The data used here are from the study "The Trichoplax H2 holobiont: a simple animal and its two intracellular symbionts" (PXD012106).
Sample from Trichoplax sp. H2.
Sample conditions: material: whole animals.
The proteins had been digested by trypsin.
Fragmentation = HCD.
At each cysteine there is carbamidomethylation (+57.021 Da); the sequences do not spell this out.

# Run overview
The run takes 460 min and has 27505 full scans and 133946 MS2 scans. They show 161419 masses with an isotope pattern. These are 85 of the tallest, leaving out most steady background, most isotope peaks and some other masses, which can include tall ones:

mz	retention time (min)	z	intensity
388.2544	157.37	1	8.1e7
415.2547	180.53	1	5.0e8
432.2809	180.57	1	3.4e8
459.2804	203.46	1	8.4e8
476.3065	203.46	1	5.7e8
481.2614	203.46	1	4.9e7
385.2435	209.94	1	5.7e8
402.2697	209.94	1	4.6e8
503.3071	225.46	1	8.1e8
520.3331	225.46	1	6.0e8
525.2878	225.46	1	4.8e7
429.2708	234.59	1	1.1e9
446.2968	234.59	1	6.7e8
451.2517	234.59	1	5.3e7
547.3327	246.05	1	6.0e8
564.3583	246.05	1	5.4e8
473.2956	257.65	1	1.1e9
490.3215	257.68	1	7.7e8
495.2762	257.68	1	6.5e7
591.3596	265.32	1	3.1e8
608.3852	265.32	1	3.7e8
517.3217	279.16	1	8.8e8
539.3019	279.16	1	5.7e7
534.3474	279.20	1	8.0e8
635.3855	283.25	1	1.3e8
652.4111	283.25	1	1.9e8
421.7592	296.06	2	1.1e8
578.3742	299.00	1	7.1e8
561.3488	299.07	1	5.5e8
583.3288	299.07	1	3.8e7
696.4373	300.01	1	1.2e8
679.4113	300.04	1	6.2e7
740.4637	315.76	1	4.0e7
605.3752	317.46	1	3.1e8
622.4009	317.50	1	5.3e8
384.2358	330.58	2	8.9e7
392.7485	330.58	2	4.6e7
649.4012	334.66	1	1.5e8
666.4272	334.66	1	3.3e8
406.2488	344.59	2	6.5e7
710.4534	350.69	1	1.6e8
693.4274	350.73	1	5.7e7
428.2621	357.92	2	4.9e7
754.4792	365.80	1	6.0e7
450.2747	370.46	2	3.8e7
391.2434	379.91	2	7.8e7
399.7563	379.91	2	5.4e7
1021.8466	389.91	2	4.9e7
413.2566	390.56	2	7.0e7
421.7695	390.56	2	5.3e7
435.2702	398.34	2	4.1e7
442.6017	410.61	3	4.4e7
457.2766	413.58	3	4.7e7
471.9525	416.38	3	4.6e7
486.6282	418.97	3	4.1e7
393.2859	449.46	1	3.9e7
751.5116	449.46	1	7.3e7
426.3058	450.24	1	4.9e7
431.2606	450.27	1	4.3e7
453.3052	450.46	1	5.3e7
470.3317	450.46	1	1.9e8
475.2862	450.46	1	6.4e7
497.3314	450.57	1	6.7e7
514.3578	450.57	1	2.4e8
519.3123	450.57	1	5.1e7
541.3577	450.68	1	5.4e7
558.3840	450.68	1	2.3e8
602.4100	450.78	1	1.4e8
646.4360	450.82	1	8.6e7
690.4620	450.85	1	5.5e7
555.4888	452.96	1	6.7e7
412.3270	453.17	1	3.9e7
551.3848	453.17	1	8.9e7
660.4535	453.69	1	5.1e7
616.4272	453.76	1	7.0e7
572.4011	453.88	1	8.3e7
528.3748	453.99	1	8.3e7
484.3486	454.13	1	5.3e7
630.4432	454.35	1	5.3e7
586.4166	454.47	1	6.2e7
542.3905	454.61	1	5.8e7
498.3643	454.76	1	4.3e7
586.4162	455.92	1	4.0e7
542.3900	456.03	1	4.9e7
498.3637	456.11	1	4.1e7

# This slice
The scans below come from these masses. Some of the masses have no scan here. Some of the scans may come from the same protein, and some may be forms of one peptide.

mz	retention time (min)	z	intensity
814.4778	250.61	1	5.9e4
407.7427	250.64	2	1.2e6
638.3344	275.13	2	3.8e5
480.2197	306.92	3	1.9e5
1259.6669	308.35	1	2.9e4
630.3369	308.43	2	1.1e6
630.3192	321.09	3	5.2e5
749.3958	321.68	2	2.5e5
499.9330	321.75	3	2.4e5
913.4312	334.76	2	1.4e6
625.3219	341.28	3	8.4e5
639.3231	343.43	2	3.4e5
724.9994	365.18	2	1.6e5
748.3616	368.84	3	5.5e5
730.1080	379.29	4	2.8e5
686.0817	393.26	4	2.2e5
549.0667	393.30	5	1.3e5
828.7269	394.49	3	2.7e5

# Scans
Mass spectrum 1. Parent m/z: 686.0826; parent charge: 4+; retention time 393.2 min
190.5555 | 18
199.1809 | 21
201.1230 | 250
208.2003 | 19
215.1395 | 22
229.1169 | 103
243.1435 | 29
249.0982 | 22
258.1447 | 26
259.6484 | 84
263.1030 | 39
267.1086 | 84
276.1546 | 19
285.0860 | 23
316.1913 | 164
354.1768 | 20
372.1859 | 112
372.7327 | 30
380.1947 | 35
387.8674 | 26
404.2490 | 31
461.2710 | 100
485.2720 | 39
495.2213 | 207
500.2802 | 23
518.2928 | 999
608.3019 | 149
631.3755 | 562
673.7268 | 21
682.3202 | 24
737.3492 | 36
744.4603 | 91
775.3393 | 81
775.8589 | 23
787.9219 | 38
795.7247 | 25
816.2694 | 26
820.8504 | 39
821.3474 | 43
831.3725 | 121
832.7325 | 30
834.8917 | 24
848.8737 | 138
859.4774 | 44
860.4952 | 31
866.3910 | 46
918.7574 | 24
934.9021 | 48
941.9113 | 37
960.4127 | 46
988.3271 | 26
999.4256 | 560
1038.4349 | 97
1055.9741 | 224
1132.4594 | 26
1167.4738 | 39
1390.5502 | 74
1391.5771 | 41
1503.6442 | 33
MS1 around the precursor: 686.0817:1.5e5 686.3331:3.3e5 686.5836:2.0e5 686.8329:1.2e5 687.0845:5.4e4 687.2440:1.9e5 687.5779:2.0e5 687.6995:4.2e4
What it could be:
* DIEHIEEGDEPREFWDILGGKEK | 0.99
From: HP domain-containing protein (TRIADDRAFT_54421, B3RRZ6, Trichoplax adhaerens)
Fragment ions: [(201.1230, "a2"), (229.1169, "b2"), (243.1435, "GGK internal"), (249.0982, "EH-H2O internal"), (258.1447, "y2-H2O"), (259.6484, "y5²⁺"), (267.1086, "EH internal"), (276.1546, "y2"), (316.1913, "y6²⁺"), (372.1859, "GGKE internal"), (372.7327, "y7²⁺"), (380.1947, "IEH internal"), (404.2490, "y3"), (461.2710, "y4"), (495.2213, "b4"), (500.2802, "y5-H2O"), (518.2928, "y5"), (608.3019, "b5"), (631.3755, "y6"), (737.3492, "b6"), (744.4603, "y7"), (775.3393, "b13²⁺"), (787.9219, "y13²⁺"), (831.3725, "PREFWD internal"), (848.8737, "b14²⁺"), (859.4774, "y8"), (866.3910, "b7"), (941.9113, "b15²⁺"), (999.4256, "b16²⁺"), (1038.4349, "b9"), (1055.9741, "b17²⁺"), (1167.4738, "b10")]

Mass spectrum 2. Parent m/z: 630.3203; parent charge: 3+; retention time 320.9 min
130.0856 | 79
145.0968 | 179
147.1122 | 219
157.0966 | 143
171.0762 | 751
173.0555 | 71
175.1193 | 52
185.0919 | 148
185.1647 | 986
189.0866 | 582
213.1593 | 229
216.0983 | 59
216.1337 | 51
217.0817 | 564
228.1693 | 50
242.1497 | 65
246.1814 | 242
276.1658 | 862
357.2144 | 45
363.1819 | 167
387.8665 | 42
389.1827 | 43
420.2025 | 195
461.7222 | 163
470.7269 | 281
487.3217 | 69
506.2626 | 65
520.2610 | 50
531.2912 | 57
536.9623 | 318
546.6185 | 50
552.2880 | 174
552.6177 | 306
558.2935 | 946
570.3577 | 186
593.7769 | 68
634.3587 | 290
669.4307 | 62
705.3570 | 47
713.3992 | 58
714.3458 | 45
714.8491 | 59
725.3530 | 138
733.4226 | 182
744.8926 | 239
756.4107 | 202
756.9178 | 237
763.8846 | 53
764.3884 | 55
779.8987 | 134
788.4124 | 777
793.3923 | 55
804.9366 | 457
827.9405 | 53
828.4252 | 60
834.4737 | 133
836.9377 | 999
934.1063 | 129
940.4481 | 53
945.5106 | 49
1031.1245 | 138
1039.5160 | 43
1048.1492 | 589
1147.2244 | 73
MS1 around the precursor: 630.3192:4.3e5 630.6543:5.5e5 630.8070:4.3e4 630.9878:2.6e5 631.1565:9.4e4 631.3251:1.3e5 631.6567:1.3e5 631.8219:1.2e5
What it could be:
* TDPSGRTPENTVM(ox)LQVK | 0.99
From: HP domain-containing protein (TRIADDRAFT_54421, B3RRZ6, Trichoplax adhaerens)
Fragment ions: [(130.0856, "y1-NH3"), (147.1122, "y1"), (189.0866, "a2"), (217.0817, "b2"), (228.1693, "y2-H2O"), (246.1814, "y2"), (357.2144, "y3-NH3"), (389.1827, "M(ox)LQ internal"), (487.3217, "y4"), (558.2935, "y15³⁺"), (570.3577, "y5-CH4SO"), (634.3587, "y5"), (669.4307, "y6-CH4SO"), (733.4226, "y6"), (744.8926, "y13²⁺"), (756.4107, "y14-CH4SO²⁺"), (756.9178, "y14-CH4SO²⁺ isotope"), (779.8987, "y14-NH3²⁺"), (788.4124, "y14²⁺"), (804.9366, "y15-CH4SO²⁺"), (827.9405, "y15-H2O²⁺"), (828.4252, "y15-NH3²⁺"), (834.4737, "y7"), (836.9377, "y15²⁺")]

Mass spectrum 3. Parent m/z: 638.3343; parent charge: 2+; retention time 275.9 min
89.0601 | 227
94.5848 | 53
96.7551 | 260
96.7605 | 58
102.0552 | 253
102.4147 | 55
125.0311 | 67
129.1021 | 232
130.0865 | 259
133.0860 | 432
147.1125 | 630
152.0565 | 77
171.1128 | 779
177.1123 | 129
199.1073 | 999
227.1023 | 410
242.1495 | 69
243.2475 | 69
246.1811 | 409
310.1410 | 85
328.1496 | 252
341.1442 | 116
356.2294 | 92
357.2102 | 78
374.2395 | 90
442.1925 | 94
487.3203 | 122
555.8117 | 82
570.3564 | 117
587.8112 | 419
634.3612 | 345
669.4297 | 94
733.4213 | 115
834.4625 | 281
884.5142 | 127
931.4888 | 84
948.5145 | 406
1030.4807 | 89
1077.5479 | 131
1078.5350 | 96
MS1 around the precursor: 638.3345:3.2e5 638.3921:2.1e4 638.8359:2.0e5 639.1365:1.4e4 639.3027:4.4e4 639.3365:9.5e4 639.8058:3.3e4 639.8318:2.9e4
Compared with scan 2, this peptide measures about 613.29 Da lighter. Shared peaks include that scan's y1, y2, y4, y5, y6 and y7.
What it could be:
* TPENTVM(ox)LQVK | 0.99
From: HP domain-containing protein (TRIADDRAFT_54421, B3RRZ6, Trichoplax adhaerens)
Fragment ions: [(102.0552, "imm(E)"), (129.1021, "y1-H2O"), (130.0865, "y1-NH3"), (147.1125, "y1"), (171.1128, "a2"), (199.1073, "b2"), (227.1023, "PE internal"), (242.1495, "LQ internal"), (246.1811, "y2"), (310.1410, "b3-H2O"), (328.1496, "b3"), (341.1442, "PEN internal"), (356.2294, "y3-H2O"), (357.2102, "y3-NH3"), (374.2395, "y3"), (442.1925, "b4"), (487.3203, "y4"), (555.8117, "y10-CH4SO²⁺"), (570.3564, "y5-CH4SO"), (587.8112, "y10²⁺"), (634.3612, "y5"), (669.4297, "y6-CH4SO"), (733.4213, "y6"), (834.4625, "y7"), (884.5142, "y8-CH4SO"), (931.4888, "y8-NH3"), (948.5145, "y8"), (1030.4807, "b9"), (1077.5479, "y9")]

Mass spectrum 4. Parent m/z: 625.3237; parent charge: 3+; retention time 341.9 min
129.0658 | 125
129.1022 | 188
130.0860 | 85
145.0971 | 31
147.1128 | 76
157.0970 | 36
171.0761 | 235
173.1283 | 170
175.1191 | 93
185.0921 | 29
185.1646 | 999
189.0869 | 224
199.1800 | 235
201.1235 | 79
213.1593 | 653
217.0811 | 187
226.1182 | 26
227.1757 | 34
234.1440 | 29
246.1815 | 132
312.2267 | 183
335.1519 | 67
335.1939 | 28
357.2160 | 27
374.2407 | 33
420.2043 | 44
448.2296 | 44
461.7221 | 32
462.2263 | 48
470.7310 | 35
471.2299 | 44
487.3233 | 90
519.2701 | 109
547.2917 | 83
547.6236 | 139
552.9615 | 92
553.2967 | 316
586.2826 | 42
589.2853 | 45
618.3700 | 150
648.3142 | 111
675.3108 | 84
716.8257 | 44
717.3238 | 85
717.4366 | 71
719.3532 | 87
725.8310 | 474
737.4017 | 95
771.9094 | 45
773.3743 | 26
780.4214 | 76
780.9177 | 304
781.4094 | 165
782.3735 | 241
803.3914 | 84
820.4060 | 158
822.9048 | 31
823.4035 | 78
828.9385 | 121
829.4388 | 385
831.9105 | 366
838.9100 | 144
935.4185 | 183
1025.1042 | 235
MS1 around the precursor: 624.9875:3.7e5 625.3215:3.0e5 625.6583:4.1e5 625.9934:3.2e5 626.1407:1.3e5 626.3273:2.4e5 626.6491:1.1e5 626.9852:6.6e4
What it could be:
* TDPSGRTPENTVMLQVK via the M+1 peak | 0.90
From: HP domain-containing protein (TRIADDRAFT_54421, B3RRZ6, Trichoplax adhaerens)
Fragment ions: [(129.1022, "y1-H2O"), (130.0860, "y1-NH3"), (147.1128, "y1"), (189.0869, "a2"), (217.0811, "b2"), (246.1815, "y2"), (357.2160, "y3-NH3"), (374.2407, "y3"), (487.3233, "y4"), (552.9615, "y15³⁺"), (553.2967, "y15³⁺ isotope"), (618.3700, "y5"), (717.4366, "y6"), (771.9094, "y14-NH3²⁺"), (780.4214, "y14²⁺"), (780.9177, "y14²⁺ isotope"), (828.9385, "y15²⁺"), (829.4388, "y15²⁺ isotope")]

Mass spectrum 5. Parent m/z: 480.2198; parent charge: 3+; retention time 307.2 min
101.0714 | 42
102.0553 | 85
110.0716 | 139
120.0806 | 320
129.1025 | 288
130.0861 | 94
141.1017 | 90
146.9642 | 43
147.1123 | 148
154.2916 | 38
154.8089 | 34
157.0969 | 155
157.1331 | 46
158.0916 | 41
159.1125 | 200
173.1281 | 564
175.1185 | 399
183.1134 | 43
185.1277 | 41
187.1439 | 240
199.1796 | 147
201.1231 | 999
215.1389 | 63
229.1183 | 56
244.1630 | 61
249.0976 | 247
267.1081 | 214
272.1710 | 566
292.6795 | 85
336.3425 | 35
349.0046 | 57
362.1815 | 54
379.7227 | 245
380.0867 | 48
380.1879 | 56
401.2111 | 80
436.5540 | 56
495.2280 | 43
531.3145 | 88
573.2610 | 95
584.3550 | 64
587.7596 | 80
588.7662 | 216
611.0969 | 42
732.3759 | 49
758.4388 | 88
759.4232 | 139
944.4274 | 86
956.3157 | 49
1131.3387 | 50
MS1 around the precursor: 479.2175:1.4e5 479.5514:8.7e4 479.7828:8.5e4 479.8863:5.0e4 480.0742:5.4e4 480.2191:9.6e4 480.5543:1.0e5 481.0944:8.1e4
What it could be:
* DIEHIEEGDEPR | 0.90
From: HP domain-containing protein (TRIADDRAFT_54421, B3RRZ6, Trichoplax adhaerens)
Fragment ions: [(102.0553, "imm(E)"), (110.0716, "imm(H)"), (158.0916, "y1-NH3"), (175.1185, "y1"), (201.1231, "a2"), (229.1183, "b2"), (272.1710, "y2"), (401.2111, "y3"), (573.2610, "y5"), (944.4274, "y8")]

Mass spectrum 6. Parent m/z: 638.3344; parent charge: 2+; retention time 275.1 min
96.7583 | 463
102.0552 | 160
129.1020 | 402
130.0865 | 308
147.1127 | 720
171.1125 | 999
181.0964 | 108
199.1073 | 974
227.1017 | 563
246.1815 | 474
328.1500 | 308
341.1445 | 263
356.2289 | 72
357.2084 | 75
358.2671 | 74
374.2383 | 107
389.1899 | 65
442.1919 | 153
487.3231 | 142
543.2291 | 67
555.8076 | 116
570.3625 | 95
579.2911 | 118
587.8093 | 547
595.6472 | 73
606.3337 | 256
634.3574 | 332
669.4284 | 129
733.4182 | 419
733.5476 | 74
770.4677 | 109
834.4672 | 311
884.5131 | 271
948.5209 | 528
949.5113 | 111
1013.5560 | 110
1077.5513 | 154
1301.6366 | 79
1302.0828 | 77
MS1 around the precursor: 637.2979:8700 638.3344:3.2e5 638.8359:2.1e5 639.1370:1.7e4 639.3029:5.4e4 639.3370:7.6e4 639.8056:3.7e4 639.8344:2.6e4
Same precursor as scan 3. The peaks in common include that scan's y3, y4, y5, y6, y7, y8, y9 and y10²⁺.
What it could be:
* TPENTVM(ox)LQVK | 0.99
From: HP domain-containing protein (TRIADDRAFT_54421, B3RRZ6, Trichoplax adhaerens)
Fragment ions: [(102.0552, "imm(E)"), (129.1020, "y1-H2O"), (130.0865, "y1-NH3"), (147.1127, "y1"), (171.1125, "a2"), (181.0964, "b2-H2O"), (199.1073, "b2"), (227.1017, "PE internal"), (246.1815, "y2"), (328.1500, "b3"), (341.1445, "PEN internal"), (356.2289, "y3-H2O"), (357.2084, "y3-NH3"), (374.2383, "y3"), (442.1919, "b4"), (487.3231, "y4"), (555.8076, "y10-CH4SO²⁺"), (570.3625, "y5-CH4SO"), (579.2911, "y10-NH3²⁺"), (587.8093, "y10²⁺"), (606.3337, "prec-CH4SO²⁺"), (634.3574, "y5"), (669.4284, "y6-CH4SO"), (733.4182, "y6"), (834.4672, "y7"), (884.5131, "y8-CH4SO"), (948.5209, "y8"), (1013.5560, "y9-CH4SO"), (1077.5513, "y9")]

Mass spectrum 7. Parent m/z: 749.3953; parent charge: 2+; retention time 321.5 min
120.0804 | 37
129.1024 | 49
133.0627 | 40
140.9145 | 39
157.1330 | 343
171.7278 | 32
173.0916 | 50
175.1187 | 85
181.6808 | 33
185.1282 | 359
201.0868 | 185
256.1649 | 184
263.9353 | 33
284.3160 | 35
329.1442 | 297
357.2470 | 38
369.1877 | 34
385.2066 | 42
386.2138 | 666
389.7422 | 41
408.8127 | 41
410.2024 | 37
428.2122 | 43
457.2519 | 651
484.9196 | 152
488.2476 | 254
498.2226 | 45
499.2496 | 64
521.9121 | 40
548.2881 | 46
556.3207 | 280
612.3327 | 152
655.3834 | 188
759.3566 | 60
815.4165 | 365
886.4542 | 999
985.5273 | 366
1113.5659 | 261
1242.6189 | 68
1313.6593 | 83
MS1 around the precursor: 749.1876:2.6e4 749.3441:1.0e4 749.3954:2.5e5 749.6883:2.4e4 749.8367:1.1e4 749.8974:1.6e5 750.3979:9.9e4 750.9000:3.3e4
What it could be:
* AIAEQVACVVAPNR | 0.99
From: HP domain-containing protein (TRIADDRAFT_54421, B3RRZ6, Trichoplax adhaerens)
Fragment ions: [(157.1330, "a2"), (173.0916, "AE-CO internal"), (175.1187, "y1"), (185.1282, "b2"), (201.0868, "AE internal"), (256.1649, "b3"), (329.1442, "AEQ internal"), (369.1877, "y3-NH3"), (385.2066, "b4"), (386.2138, "y3"), (428.2122, "AEQV internal"), (457.2519, "y4"), (556.3207, "y5"), (612.3327, "b6"), (655.3834, "y6"), (815.4165, "y7"), (886.4542, "y8"), (985.5273, "y9"), (1242.6189, "y11"), (1313.6593, "y12")]

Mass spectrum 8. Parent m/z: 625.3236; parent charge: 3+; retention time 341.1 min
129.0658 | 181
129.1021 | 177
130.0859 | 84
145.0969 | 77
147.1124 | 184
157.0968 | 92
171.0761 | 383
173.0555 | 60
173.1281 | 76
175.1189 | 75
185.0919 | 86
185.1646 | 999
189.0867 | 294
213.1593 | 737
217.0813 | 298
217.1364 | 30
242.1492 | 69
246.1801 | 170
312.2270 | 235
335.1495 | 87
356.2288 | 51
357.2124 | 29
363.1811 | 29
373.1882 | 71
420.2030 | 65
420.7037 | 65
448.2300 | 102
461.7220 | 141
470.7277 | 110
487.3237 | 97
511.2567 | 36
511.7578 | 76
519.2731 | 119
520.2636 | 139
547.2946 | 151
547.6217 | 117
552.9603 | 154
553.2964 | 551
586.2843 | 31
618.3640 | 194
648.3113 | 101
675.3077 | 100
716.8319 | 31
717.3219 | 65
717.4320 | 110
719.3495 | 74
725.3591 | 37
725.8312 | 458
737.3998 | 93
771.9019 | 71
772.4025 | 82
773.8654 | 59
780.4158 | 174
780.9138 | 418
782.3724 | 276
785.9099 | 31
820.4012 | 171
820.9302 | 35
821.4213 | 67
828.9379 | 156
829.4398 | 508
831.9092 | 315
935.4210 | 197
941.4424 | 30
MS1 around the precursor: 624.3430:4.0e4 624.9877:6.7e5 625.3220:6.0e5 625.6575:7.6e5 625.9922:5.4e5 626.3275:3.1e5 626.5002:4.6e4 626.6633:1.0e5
What it could be:
* TDPSGRTPENTVMLQVK via the M+1 peak | 0.99
From: HP domain-containing protein (TRIADDRAFT_54421, B3RRZ6, Trichoplax adhaerens)
Fragment ions: [(129.1021, "y1-H2O"), (130.0859, "y1-NH3"), (147.1124, "y1"), (189.0867, "a2"), (217.0813, "b2"), (246.1801, "y2"), (356.2288, "y3-H2O"), (357.2124, "y3-NH3"), (487.3237, "y4"), (552.9603, "y15³⁺"), (553.2964, "y15³⁺ isotope"), (618.3640, "y5"), (717.4320, "y6"), (771.9019, "y14-NH3²⁺"), (772.4025, "y14-NH3²⁺ isotope"), (780.4158, "y14²⁺"), (780.9138, "y14²⁺ isotope"), (828.9379, "y15²⁺"), (829.4398, "y15²⁺ isotope"), (941.4424, "b9")]

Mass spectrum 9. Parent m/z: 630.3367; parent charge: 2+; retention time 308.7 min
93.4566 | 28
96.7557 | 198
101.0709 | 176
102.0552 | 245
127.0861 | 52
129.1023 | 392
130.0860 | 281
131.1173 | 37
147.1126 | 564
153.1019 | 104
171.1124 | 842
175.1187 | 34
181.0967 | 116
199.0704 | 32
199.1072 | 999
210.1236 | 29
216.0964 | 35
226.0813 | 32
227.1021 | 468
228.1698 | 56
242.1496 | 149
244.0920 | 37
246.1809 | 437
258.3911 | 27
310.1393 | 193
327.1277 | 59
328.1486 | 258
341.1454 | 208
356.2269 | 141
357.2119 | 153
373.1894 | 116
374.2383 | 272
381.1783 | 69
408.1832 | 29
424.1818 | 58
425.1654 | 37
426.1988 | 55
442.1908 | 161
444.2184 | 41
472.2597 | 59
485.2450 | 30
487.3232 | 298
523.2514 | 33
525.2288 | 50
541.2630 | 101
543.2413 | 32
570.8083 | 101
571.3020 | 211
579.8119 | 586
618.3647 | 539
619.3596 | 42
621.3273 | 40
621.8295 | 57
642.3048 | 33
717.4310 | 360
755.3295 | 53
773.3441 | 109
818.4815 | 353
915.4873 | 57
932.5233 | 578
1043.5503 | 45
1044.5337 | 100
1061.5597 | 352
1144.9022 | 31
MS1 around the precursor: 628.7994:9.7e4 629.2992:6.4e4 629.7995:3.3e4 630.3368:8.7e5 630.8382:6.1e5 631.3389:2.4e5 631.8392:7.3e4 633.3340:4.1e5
Relative to scan 3, the neutral mass is about 16.00 Da lighter. Shared peaks include that scan's b2, b3, b4, y1, y2, y3 and y4. Moved by the same mass: scan 3's y5 to 618.3647, y6 to 717.4310, y7 to 818.4815, y8 to 932.5233, y9 to 1061.5597.
What it could be:
* TPENTVMLQVK | 0.99
From: HP domain-containing protein (TRIADDRAFT_54421, B3RRZ6, Trichoplax adhaerens)
Fragment ions: [(101.0709, "imm(Q)"), (102.0552, "imm(E)"), (129.1023, "y1-H2O"), (130.0860, "y1-NH3"), (147.1126, "y1"), (171.1124, "a2"), (181.0967, "b2-H2O"), (199.1072, "b2"), (216.0964, "NT internal"), (226.0813, "EN-H2O internal"), (227.1021, "PE internal"), (228.1698, "y2-H2O"), (242.1496, "LQ internal"), (244.0920, "EN internal"), (246.1809, "y2"), (310.1393, "b3-H2O"), (328.1486, "b3"), (341.1454, "PEN internal"), (356.2269, "y3-H2O"), (357.2119, "y3-NH3"), (373.1894, "MLQ internal"), (374.2383, "y3"), (424.1818, "b4-H2O"), (425.1654, "b4-NH3"), (442.1908, "b4"), (472.2597, "VMLQ internal"), (487.3232, "y4"), (525.2288, "b5-H2O"), (541.2630, "PENTV internal"), (543.2413, "b5"), (570.8083, "y10-H2O²⁺"), (571.3020, "y10-NH3²⁺"), (579.8119, "y10²⁺"), (618.3647, "y5"), (621.3273, "prec-H2O²⁺"), (621.8295, "prec-NH3²⁺"), (642.3048, "b6"), (717.4310, "y6"), (755.3295, "b7-H2O"), (773.3441, "b7"), (818.4815, "y7"), (915.4873, "y8-NH3"), (932.5233, "y8"), (1043.5503, "y9-H2O"), (1044.5337, "y9-NH3"), (1061.5597, "y9")]

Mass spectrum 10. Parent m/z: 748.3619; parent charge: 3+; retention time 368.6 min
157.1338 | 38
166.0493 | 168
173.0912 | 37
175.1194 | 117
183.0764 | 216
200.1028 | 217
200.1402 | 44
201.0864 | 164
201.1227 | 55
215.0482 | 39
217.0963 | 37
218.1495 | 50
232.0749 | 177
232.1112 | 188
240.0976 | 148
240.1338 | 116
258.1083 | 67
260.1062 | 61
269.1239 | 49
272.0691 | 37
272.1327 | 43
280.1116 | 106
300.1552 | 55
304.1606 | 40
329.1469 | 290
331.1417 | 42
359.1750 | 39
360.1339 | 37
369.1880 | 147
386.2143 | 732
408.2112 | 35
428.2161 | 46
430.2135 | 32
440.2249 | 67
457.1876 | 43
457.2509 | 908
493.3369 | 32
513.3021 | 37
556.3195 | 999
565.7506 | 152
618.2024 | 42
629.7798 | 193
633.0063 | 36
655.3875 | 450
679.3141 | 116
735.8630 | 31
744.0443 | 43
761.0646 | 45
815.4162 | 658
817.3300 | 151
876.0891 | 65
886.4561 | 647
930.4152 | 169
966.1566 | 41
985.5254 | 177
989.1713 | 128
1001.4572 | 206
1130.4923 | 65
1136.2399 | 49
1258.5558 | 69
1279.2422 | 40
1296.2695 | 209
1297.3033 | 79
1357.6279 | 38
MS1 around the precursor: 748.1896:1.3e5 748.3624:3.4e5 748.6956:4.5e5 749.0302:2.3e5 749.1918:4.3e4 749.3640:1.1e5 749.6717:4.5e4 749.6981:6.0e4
Compared with scan 7, this peptide measures about 745.29 Da heavier. Shared peaks include that scan's y1, y3, y4, y5, y6, y7, y8 and y9. Moved by the same mass: that scan's b2 to 930.4152 (b9 here), b3 to 1001.4572 (b10 here), b4 to 1130.4923 (b11 here), b6 to 1357.6279 (b13 here).
What it could be:
* GSNDDEKAIAEQVACVVAPNR | 0.99
From: HP domain-containing protein (TRIADDRAFT_54421, B3RRZ6, Trichoplax adhaerens)
Fragment ions: [(173.0912, "AE-CO internal"), (175.1194, "y1"), (183.0764, "AE-H2O internal"), (200.1402, "KA internal"), (201.0864, "AE internal"), (232.0749, "AC internal"), (232.1112, "CV-CO internal"), (240.0976, "EQ-H2O internal"), (258.1083, "EQ internal"), (260.1062, "CV internal"), (272.1327, "y2-NH3"), (329.1469, "AEQ internal"), (331.1417, "VAC internal"), (359.1750, "CVV internal"), (369.1880, "y3-NH3"), (386.2143, "y3"), (408.2112, "y7²⁺"), (428.2161, "AEQV internal"), (430.2135, "VACV internal"), (440.2249, "y4-NH3"), (457.2509, "y4"), (556.3195, "y5"), (565.7506, "b11²⁺"), (618.2024, "b6"), (629.7798, "b12²⁺"), (655.3875, "y6"), (679.3141, "b13²⁺"), (815.4162, "y7"), (817.3300, "b8"), (886.4561, "y8"), (930.4152, "b9"), (985.5254, "y9"), (1001.4572, "b10"), (1130.4923, "b11"), (1258.5558, "b12"), (1357.6279, "b13")]

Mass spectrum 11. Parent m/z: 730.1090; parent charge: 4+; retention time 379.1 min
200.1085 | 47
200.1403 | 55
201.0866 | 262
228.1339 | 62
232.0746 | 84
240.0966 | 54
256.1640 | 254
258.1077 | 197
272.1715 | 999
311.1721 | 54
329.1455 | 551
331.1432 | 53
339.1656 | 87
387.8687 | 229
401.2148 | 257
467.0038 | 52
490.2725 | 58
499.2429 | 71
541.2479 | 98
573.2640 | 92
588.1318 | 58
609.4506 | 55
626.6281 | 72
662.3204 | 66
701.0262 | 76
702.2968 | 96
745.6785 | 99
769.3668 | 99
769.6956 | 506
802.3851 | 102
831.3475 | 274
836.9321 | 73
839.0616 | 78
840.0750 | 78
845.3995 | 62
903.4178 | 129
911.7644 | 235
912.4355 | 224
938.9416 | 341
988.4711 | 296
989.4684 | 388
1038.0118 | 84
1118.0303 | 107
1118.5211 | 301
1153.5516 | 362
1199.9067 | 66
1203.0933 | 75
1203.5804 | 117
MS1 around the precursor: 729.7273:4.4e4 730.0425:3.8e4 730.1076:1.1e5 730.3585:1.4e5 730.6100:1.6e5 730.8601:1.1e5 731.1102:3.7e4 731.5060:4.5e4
Compared with scan 5, this peptide measures about 1478.77 Da heavier. The peaks in common include scan 5's y2, y3 and y5.
What it could be:
* AIAEQVACVVAPNRDIEHIEEGDEPR | 0.99
From: HP domain-containing protein (TRIADDRAFT_54421, B3RRZ6, Trichoplax adhaerens)
Fragment ions: [(200.1403, "QV-CO internal"), (201.0866, "AE internal"), (228.1339, "QV internal"), (232.0746, "AC internal"), (240.0966, "EQ-H2O internal"), (256.1640, "b3"), (258.1077, "EQ internal"), (272.1715, "y2"), (329.1455, "AEQ internal"), (331.1432, "VAC internal"), (401.2148, "y3"), (541.2479, "y9²⁺"), (573.2640, "y5"), (662.3204, "y11²⁺"), (702.2968, "y6"), (745.6785, "y19³⁺"), (769.3668, "y20³⁺"), (802.3851, "y21³⁺"), (831.3475, "y7"), (903.4178, "y15²⁺"), (911.7644, "y24³⁺"), (938.9416, "y16²⁺"), (988.4711, "y17²⁺"), (1038.0118, "y18²⁺"), (1118.0303, "y19²⁺"), (1153.5516, "y20²⁺"), (1203.0933, "y21²⁺")]

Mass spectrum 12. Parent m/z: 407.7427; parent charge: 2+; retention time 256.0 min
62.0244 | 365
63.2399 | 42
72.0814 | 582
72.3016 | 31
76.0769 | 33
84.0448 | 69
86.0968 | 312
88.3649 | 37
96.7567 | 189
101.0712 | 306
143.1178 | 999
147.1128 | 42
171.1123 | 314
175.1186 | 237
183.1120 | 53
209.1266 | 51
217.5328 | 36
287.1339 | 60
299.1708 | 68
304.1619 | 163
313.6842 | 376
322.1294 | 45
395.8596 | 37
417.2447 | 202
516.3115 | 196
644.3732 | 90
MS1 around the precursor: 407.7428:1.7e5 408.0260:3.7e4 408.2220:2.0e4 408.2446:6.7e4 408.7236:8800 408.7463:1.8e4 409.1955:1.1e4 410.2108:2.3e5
What it could be:
* AVQVIER | 0.99
From: HP domain-containing protein (TRIADDRAFT_54421, B3RRZ6, Trichoplax adhaerens)
Fragment ions: [(72.0814, "imm(V)"), (84.0448, "imm(E-H2O)"), (86.0968, "imm(L/I)"), (101.0712, "imm(Q)"), (143.1178, "a2"), (171.1123, "b2"), (175.1186, "y1"), (287.1339, "y2-NH3"), (299.1708, "b3"), (304.1619, "y2"), (313.6842, "y5-H2O²⁺"), (417.2447, "y3"), (516.3115, "y4"), (644.3732, "y5")]

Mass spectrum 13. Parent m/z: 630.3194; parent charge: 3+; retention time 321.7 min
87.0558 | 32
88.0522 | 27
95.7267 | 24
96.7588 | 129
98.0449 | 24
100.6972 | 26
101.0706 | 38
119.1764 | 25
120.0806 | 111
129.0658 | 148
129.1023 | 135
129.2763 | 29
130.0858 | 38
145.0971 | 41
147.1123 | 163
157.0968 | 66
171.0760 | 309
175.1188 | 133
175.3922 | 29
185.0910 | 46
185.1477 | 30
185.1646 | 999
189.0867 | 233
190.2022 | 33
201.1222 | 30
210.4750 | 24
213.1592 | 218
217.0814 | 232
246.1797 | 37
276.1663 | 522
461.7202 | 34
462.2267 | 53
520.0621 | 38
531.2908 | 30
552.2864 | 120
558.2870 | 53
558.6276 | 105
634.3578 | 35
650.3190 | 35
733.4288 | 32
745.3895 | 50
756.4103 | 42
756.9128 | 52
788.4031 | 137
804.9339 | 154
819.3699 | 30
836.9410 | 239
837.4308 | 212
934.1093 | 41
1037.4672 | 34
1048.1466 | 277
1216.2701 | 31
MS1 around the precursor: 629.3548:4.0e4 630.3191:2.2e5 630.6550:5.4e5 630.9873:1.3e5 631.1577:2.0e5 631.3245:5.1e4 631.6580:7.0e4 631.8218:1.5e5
The same precursor as scan 2. The peaks in common include scan 2's b2, y1, y2, y5, y6, y14²⁺ and y15²⁺.
What it could be:
* TDPSGRTPENTVM(ox)LQVK | 0.90
From: HP domain-containing protein (TRIADDRAFT_54421, B3RRZ6, Trichoplax adhaerens)
Fragment ions: [(87.0558, "imm(N)"), (101.0706, "imm(Q)"), (129.1023, "y1-H2O"), (130.0858, "y1-NH3"), (147.1123, "y1"), (189.0867, "a2"), (217.0814, "b2"), (246.1797, "y2"), (634.3578, "y5"), (733.4288, "y6"), (756.4103, "y14-CH4SO²⁺"), (756.9128, "y14-CH4SO²⁺ isotope"), (788.4031, "y14²⁺"), (804.9339, "y15-CH4SO²⁺"), (836.9410, "y15²⁺"), (1037.4672, "b10-H2O")]

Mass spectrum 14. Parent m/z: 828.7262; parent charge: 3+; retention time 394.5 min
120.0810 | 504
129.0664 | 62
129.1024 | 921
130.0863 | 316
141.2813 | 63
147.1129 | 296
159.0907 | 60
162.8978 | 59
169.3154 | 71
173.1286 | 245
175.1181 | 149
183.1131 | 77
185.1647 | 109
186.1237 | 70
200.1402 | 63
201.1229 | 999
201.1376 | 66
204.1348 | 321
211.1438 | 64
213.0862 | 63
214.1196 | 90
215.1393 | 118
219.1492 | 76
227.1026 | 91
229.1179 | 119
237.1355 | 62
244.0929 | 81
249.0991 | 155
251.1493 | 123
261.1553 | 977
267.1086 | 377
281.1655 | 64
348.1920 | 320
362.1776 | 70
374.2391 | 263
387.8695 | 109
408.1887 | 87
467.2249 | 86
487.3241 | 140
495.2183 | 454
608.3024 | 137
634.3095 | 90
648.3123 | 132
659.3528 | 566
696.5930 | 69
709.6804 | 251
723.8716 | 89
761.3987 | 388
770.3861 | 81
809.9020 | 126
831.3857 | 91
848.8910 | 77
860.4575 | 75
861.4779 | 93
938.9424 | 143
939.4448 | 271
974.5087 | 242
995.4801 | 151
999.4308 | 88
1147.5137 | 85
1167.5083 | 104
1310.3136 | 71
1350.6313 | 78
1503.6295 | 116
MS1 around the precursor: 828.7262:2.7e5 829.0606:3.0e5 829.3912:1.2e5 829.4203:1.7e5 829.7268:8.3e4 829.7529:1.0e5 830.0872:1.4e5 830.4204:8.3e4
Compared with scan 1, this peptide measures about 257.14 Da lighter. Recurring here: that scan's b2, b4, b5 and b16²⁺. Shifted by that mass, divided by the ion's charge: scan 1's y5 to 261.1553 (y3 here), y6 to 374.2391 (y4 here), y7 to 487.3241 (y5 here), y13²⁺ to 659.3528 (y11²⁺ here).
What it could be:
* DIEHIEEGDEPREFWDILGGK | 0.99
From: HP domain-containing protein (TRIADDRAFT_54421, B3RRZ6, Trichoplax adhaerens)
Fragment ions: [(120.0810, "imm(F)"), (129.1024, "y1-H2O"), (130.0863, "y1-NH3"), (147.1129, "y1"), (159.0907, "imm(W)"), (186.1237, "y2-H2O"), (201.1229, "a2"), (204.1348, "y2"), (227.1026, "EP internal"), (229.1179, "b2"), (249.0991, "EH-H2O internal"), (251.1493, "HI internal"), (261.1553, "y3"), (267.1086, "EH internal"), (374.2391, "y4"), (467.2249, "a4"), (487.3241, "y5"), (495.2183, "b4"), (608.3024, "b5"), (659.3528, "y11²⁺"), (709.6804, "y18³⁺"), (723.8716, "y12²⁺"), (809.9020, "y14²⁺"), (938.9424, "y16²⁺"), (939.4448, "y16²⁺ isotope"), (995.4801, "y17²⁺"), (999.4308, "b16²⁺")]

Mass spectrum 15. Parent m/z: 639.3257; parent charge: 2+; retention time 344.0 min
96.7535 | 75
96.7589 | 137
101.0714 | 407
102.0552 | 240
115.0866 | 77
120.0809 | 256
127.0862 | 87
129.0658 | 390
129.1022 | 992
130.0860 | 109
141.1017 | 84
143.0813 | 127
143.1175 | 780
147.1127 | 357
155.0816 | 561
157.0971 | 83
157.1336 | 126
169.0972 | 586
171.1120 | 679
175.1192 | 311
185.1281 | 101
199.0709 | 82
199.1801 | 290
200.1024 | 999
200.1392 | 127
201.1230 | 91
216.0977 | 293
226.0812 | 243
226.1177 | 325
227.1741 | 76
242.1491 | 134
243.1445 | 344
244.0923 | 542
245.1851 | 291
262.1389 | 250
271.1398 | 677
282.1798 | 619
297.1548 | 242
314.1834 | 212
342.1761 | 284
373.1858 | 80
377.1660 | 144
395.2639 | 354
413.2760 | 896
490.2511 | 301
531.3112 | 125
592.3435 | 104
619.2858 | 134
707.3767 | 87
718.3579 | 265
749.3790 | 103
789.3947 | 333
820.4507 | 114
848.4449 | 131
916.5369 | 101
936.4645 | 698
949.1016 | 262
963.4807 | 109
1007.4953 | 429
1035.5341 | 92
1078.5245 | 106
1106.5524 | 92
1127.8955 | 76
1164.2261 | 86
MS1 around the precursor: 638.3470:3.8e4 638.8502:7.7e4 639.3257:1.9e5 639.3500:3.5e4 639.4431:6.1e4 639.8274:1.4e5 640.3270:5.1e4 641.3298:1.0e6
What it could be:
* GAAAAFAVELDDK | 0.90
From: HP domain-containing protein (TRIADDRAFT_54421, B3RRZ6, Trichoplax adhaerens)
Fragment ions: [(101.0714, "a2"), (102.0552, "imm(E)"), (120.0809, "imm(F)"), (129.0658, "b2"), (129.1022, "y1-H2O"), (130.0860, "y1-NH3"), (147.1127, "y1"), (200.1024, "b3"), (243.1445, "a4"), (262.1389, "y2"), (271.1398, "b4"), (314.1834, "a5"), (342.1761, "b5"), (377.1660, "y3"), (490.2511, "y4"), (619.2858, "y5"), (718.3579, "y6"), (789.3947, "y7"), (936.4645, "y8"), (1007.4953, "y9"), (1078.5245, "y10")]

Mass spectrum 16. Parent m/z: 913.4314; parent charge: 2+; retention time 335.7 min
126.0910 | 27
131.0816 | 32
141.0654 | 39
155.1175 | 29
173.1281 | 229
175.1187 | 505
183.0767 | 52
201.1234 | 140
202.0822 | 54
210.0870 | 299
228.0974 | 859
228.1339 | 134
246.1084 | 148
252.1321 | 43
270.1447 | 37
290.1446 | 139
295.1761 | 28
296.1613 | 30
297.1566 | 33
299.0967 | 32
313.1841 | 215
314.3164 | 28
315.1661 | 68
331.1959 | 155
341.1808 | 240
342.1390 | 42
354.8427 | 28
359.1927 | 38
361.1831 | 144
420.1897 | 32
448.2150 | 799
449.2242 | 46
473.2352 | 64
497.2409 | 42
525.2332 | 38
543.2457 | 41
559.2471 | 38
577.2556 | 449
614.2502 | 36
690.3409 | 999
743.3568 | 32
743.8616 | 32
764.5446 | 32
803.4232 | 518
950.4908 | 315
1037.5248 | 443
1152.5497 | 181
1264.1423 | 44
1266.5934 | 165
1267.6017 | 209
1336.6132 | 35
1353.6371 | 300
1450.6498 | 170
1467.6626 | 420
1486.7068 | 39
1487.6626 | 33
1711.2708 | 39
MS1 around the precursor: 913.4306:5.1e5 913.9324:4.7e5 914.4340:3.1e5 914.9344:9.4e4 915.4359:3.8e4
What it could be:
* ASSLNSNDSFILESADR | 0.99
From: HP domain-containing protein (TRIADDRAFT_54421, B3RRZ6, Trichoplax adhaerens)
Fragment ions: [(131.0816, "a2"), (141.0654, "b2-H2O"), (173.1281, "SL-CO internal"), (175.1187, "y1"), (201.1234, "SL internal"), (202.0822, "NS internal"), (228.0974, "b3-H2O"), (228.1339, "LN internal"), (246.1084, "b3"), (290.1446, "y2"), (297.1566, "SLN-H2O internal"), (315.1661, "SLN internal"), (331.1959, "a4"), (341.1808, "b4-H2O"), (359.1927, "b4"), (361.1831, "y3"), (448.2150, "y4"), (473.2352, "b5"), (543.2457, "b6-NH3"), (559.2471, "y5-H2O"), (577.2556, "y5"), (690.3409, "y6"), (803.4232, "y7"), (950.4908, "y8"), (1037.5248, "y9"), (1152.5497, "y10"), (1266.5934, "y11"), (1267.6017, "y11 isotope"), (1336.6132, "y12-NH3"), (1353.6371, "y12"), (1450.6498, "y13-NH3"), (1467.6626, "y13")]

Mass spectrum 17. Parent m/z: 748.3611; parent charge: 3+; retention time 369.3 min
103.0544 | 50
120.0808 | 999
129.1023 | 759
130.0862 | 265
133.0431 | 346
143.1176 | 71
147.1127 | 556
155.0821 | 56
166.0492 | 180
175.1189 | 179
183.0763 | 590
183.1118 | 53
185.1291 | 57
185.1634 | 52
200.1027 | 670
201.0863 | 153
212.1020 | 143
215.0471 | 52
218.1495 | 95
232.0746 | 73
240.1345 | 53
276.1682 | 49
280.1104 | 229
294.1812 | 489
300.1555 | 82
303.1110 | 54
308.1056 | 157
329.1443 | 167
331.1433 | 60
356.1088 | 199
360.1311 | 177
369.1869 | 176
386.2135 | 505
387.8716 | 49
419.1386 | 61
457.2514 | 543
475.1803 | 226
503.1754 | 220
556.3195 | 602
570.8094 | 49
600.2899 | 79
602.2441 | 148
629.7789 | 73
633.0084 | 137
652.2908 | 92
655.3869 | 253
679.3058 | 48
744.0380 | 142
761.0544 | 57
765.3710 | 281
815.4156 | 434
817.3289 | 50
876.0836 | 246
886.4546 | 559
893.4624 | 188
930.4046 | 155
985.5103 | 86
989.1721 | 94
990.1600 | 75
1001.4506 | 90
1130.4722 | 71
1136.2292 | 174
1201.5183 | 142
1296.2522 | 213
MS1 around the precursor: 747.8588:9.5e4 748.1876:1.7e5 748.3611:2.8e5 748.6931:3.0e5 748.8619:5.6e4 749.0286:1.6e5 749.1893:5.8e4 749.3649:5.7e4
The same precursor as scan 10. Shared peaks include that scan's b13²⁺, y1, y3, y4, y5, y6, y7 and y8.
What it could be:
* GSNDDEKAIAEQVACVVAPNR | 0.99
From: HP domain-containing protein (TRIADDRAFT_54421, B3RRZ6, Trichoplax adhaerens)
Fragment ions: [(133.0431, "imm(C(cam))"), (175.1189, "y1"), (329.1443, "AEQ internal"), (331.1433, "VAC internal"), (369.1869, "y3-NH3"), (386.2135, "y3"), (457.2514, "y4"), (556.3195, "y5"), (629.7789, "b12²⁺"), (655.3869, "y6"), (679.3058, "b13²⁺"), (815.4156, "y7"), (817.3289, "b8"), (886.4546, "y8"), (930.4046, "b9"), (1001.4506, "b10")]

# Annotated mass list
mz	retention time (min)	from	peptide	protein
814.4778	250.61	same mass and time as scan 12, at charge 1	AVQVIER	HP domain-containing protein (B3RRZ6)
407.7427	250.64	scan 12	AVQVIER	HP domain-containing protein (B3RRZ6)
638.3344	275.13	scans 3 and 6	TPENTVM(ox)LQVK	HP domain-containing protein (B3RRZ6)
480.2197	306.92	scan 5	DIEHIEEGDEPR	HP domain-containing protein (B3RRZ6)
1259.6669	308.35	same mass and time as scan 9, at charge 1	TPENTVMLQVK	HP domain-containing protein (B3RRZ6)
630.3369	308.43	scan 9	TPENTVMLQVK	HP domain-containing protein (B3RRZ6)
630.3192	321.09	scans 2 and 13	TDPSGRTPENTVM(ox)LQVK	HP domain-containing protein (B3RRZ6)
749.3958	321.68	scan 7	AIAEQVACVVAPNR	HP domain-containing protein (B3RRZ6)
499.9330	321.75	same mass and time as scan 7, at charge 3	AIAEQVACVVAPNR	HP domain-containing protein (B3RRZ6)
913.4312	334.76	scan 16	ASSLNSNDSFILESADR	HP domain-containing protein (B3RRZ6)
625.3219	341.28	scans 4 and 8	TDPSGRTPENTVMLQVK via the M+1 peak	HP domain-containing protein (B3RRZ6)
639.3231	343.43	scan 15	GAAAAFAVELDDK	HP domain-containing protein (B3RRZ6)
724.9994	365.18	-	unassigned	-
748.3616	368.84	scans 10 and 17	GSNDDEKAIAEQVACVVAPNR	HP domain-containing protein (B3RRZ6)
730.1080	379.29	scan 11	AIAEQVACVVAPNRDIEHIEEGDEPR	HP domain-containing protein (B3RRZ6)
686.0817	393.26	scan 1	DIEHIEEGDEPREFWDILGGKEK	HP domain-containing protein (B3RRZ6)
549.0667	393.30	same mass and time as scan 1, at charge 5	DIEHIEEGDEPREFWDILGGKEK	HP domain-containing protein (B3RRZ6)
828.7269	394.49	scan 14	DIEHIEEGDEPREFWDILGGK	HP domain-containing protein (B3RRZ6)

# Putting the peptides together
- Scans 1, 2, 3, 4, 5, 6, 7, 8, 9, 10, 11, 12, 13, 14, 15, 16 and 17: 11 peptides of HP domain-containing protein (TRIADDRAFT_54421, B3RRZ6, Trichoplax adhaerens). These scans cover residues 474-486, 552-575, 583-626 and 707-723 of its 834 residues.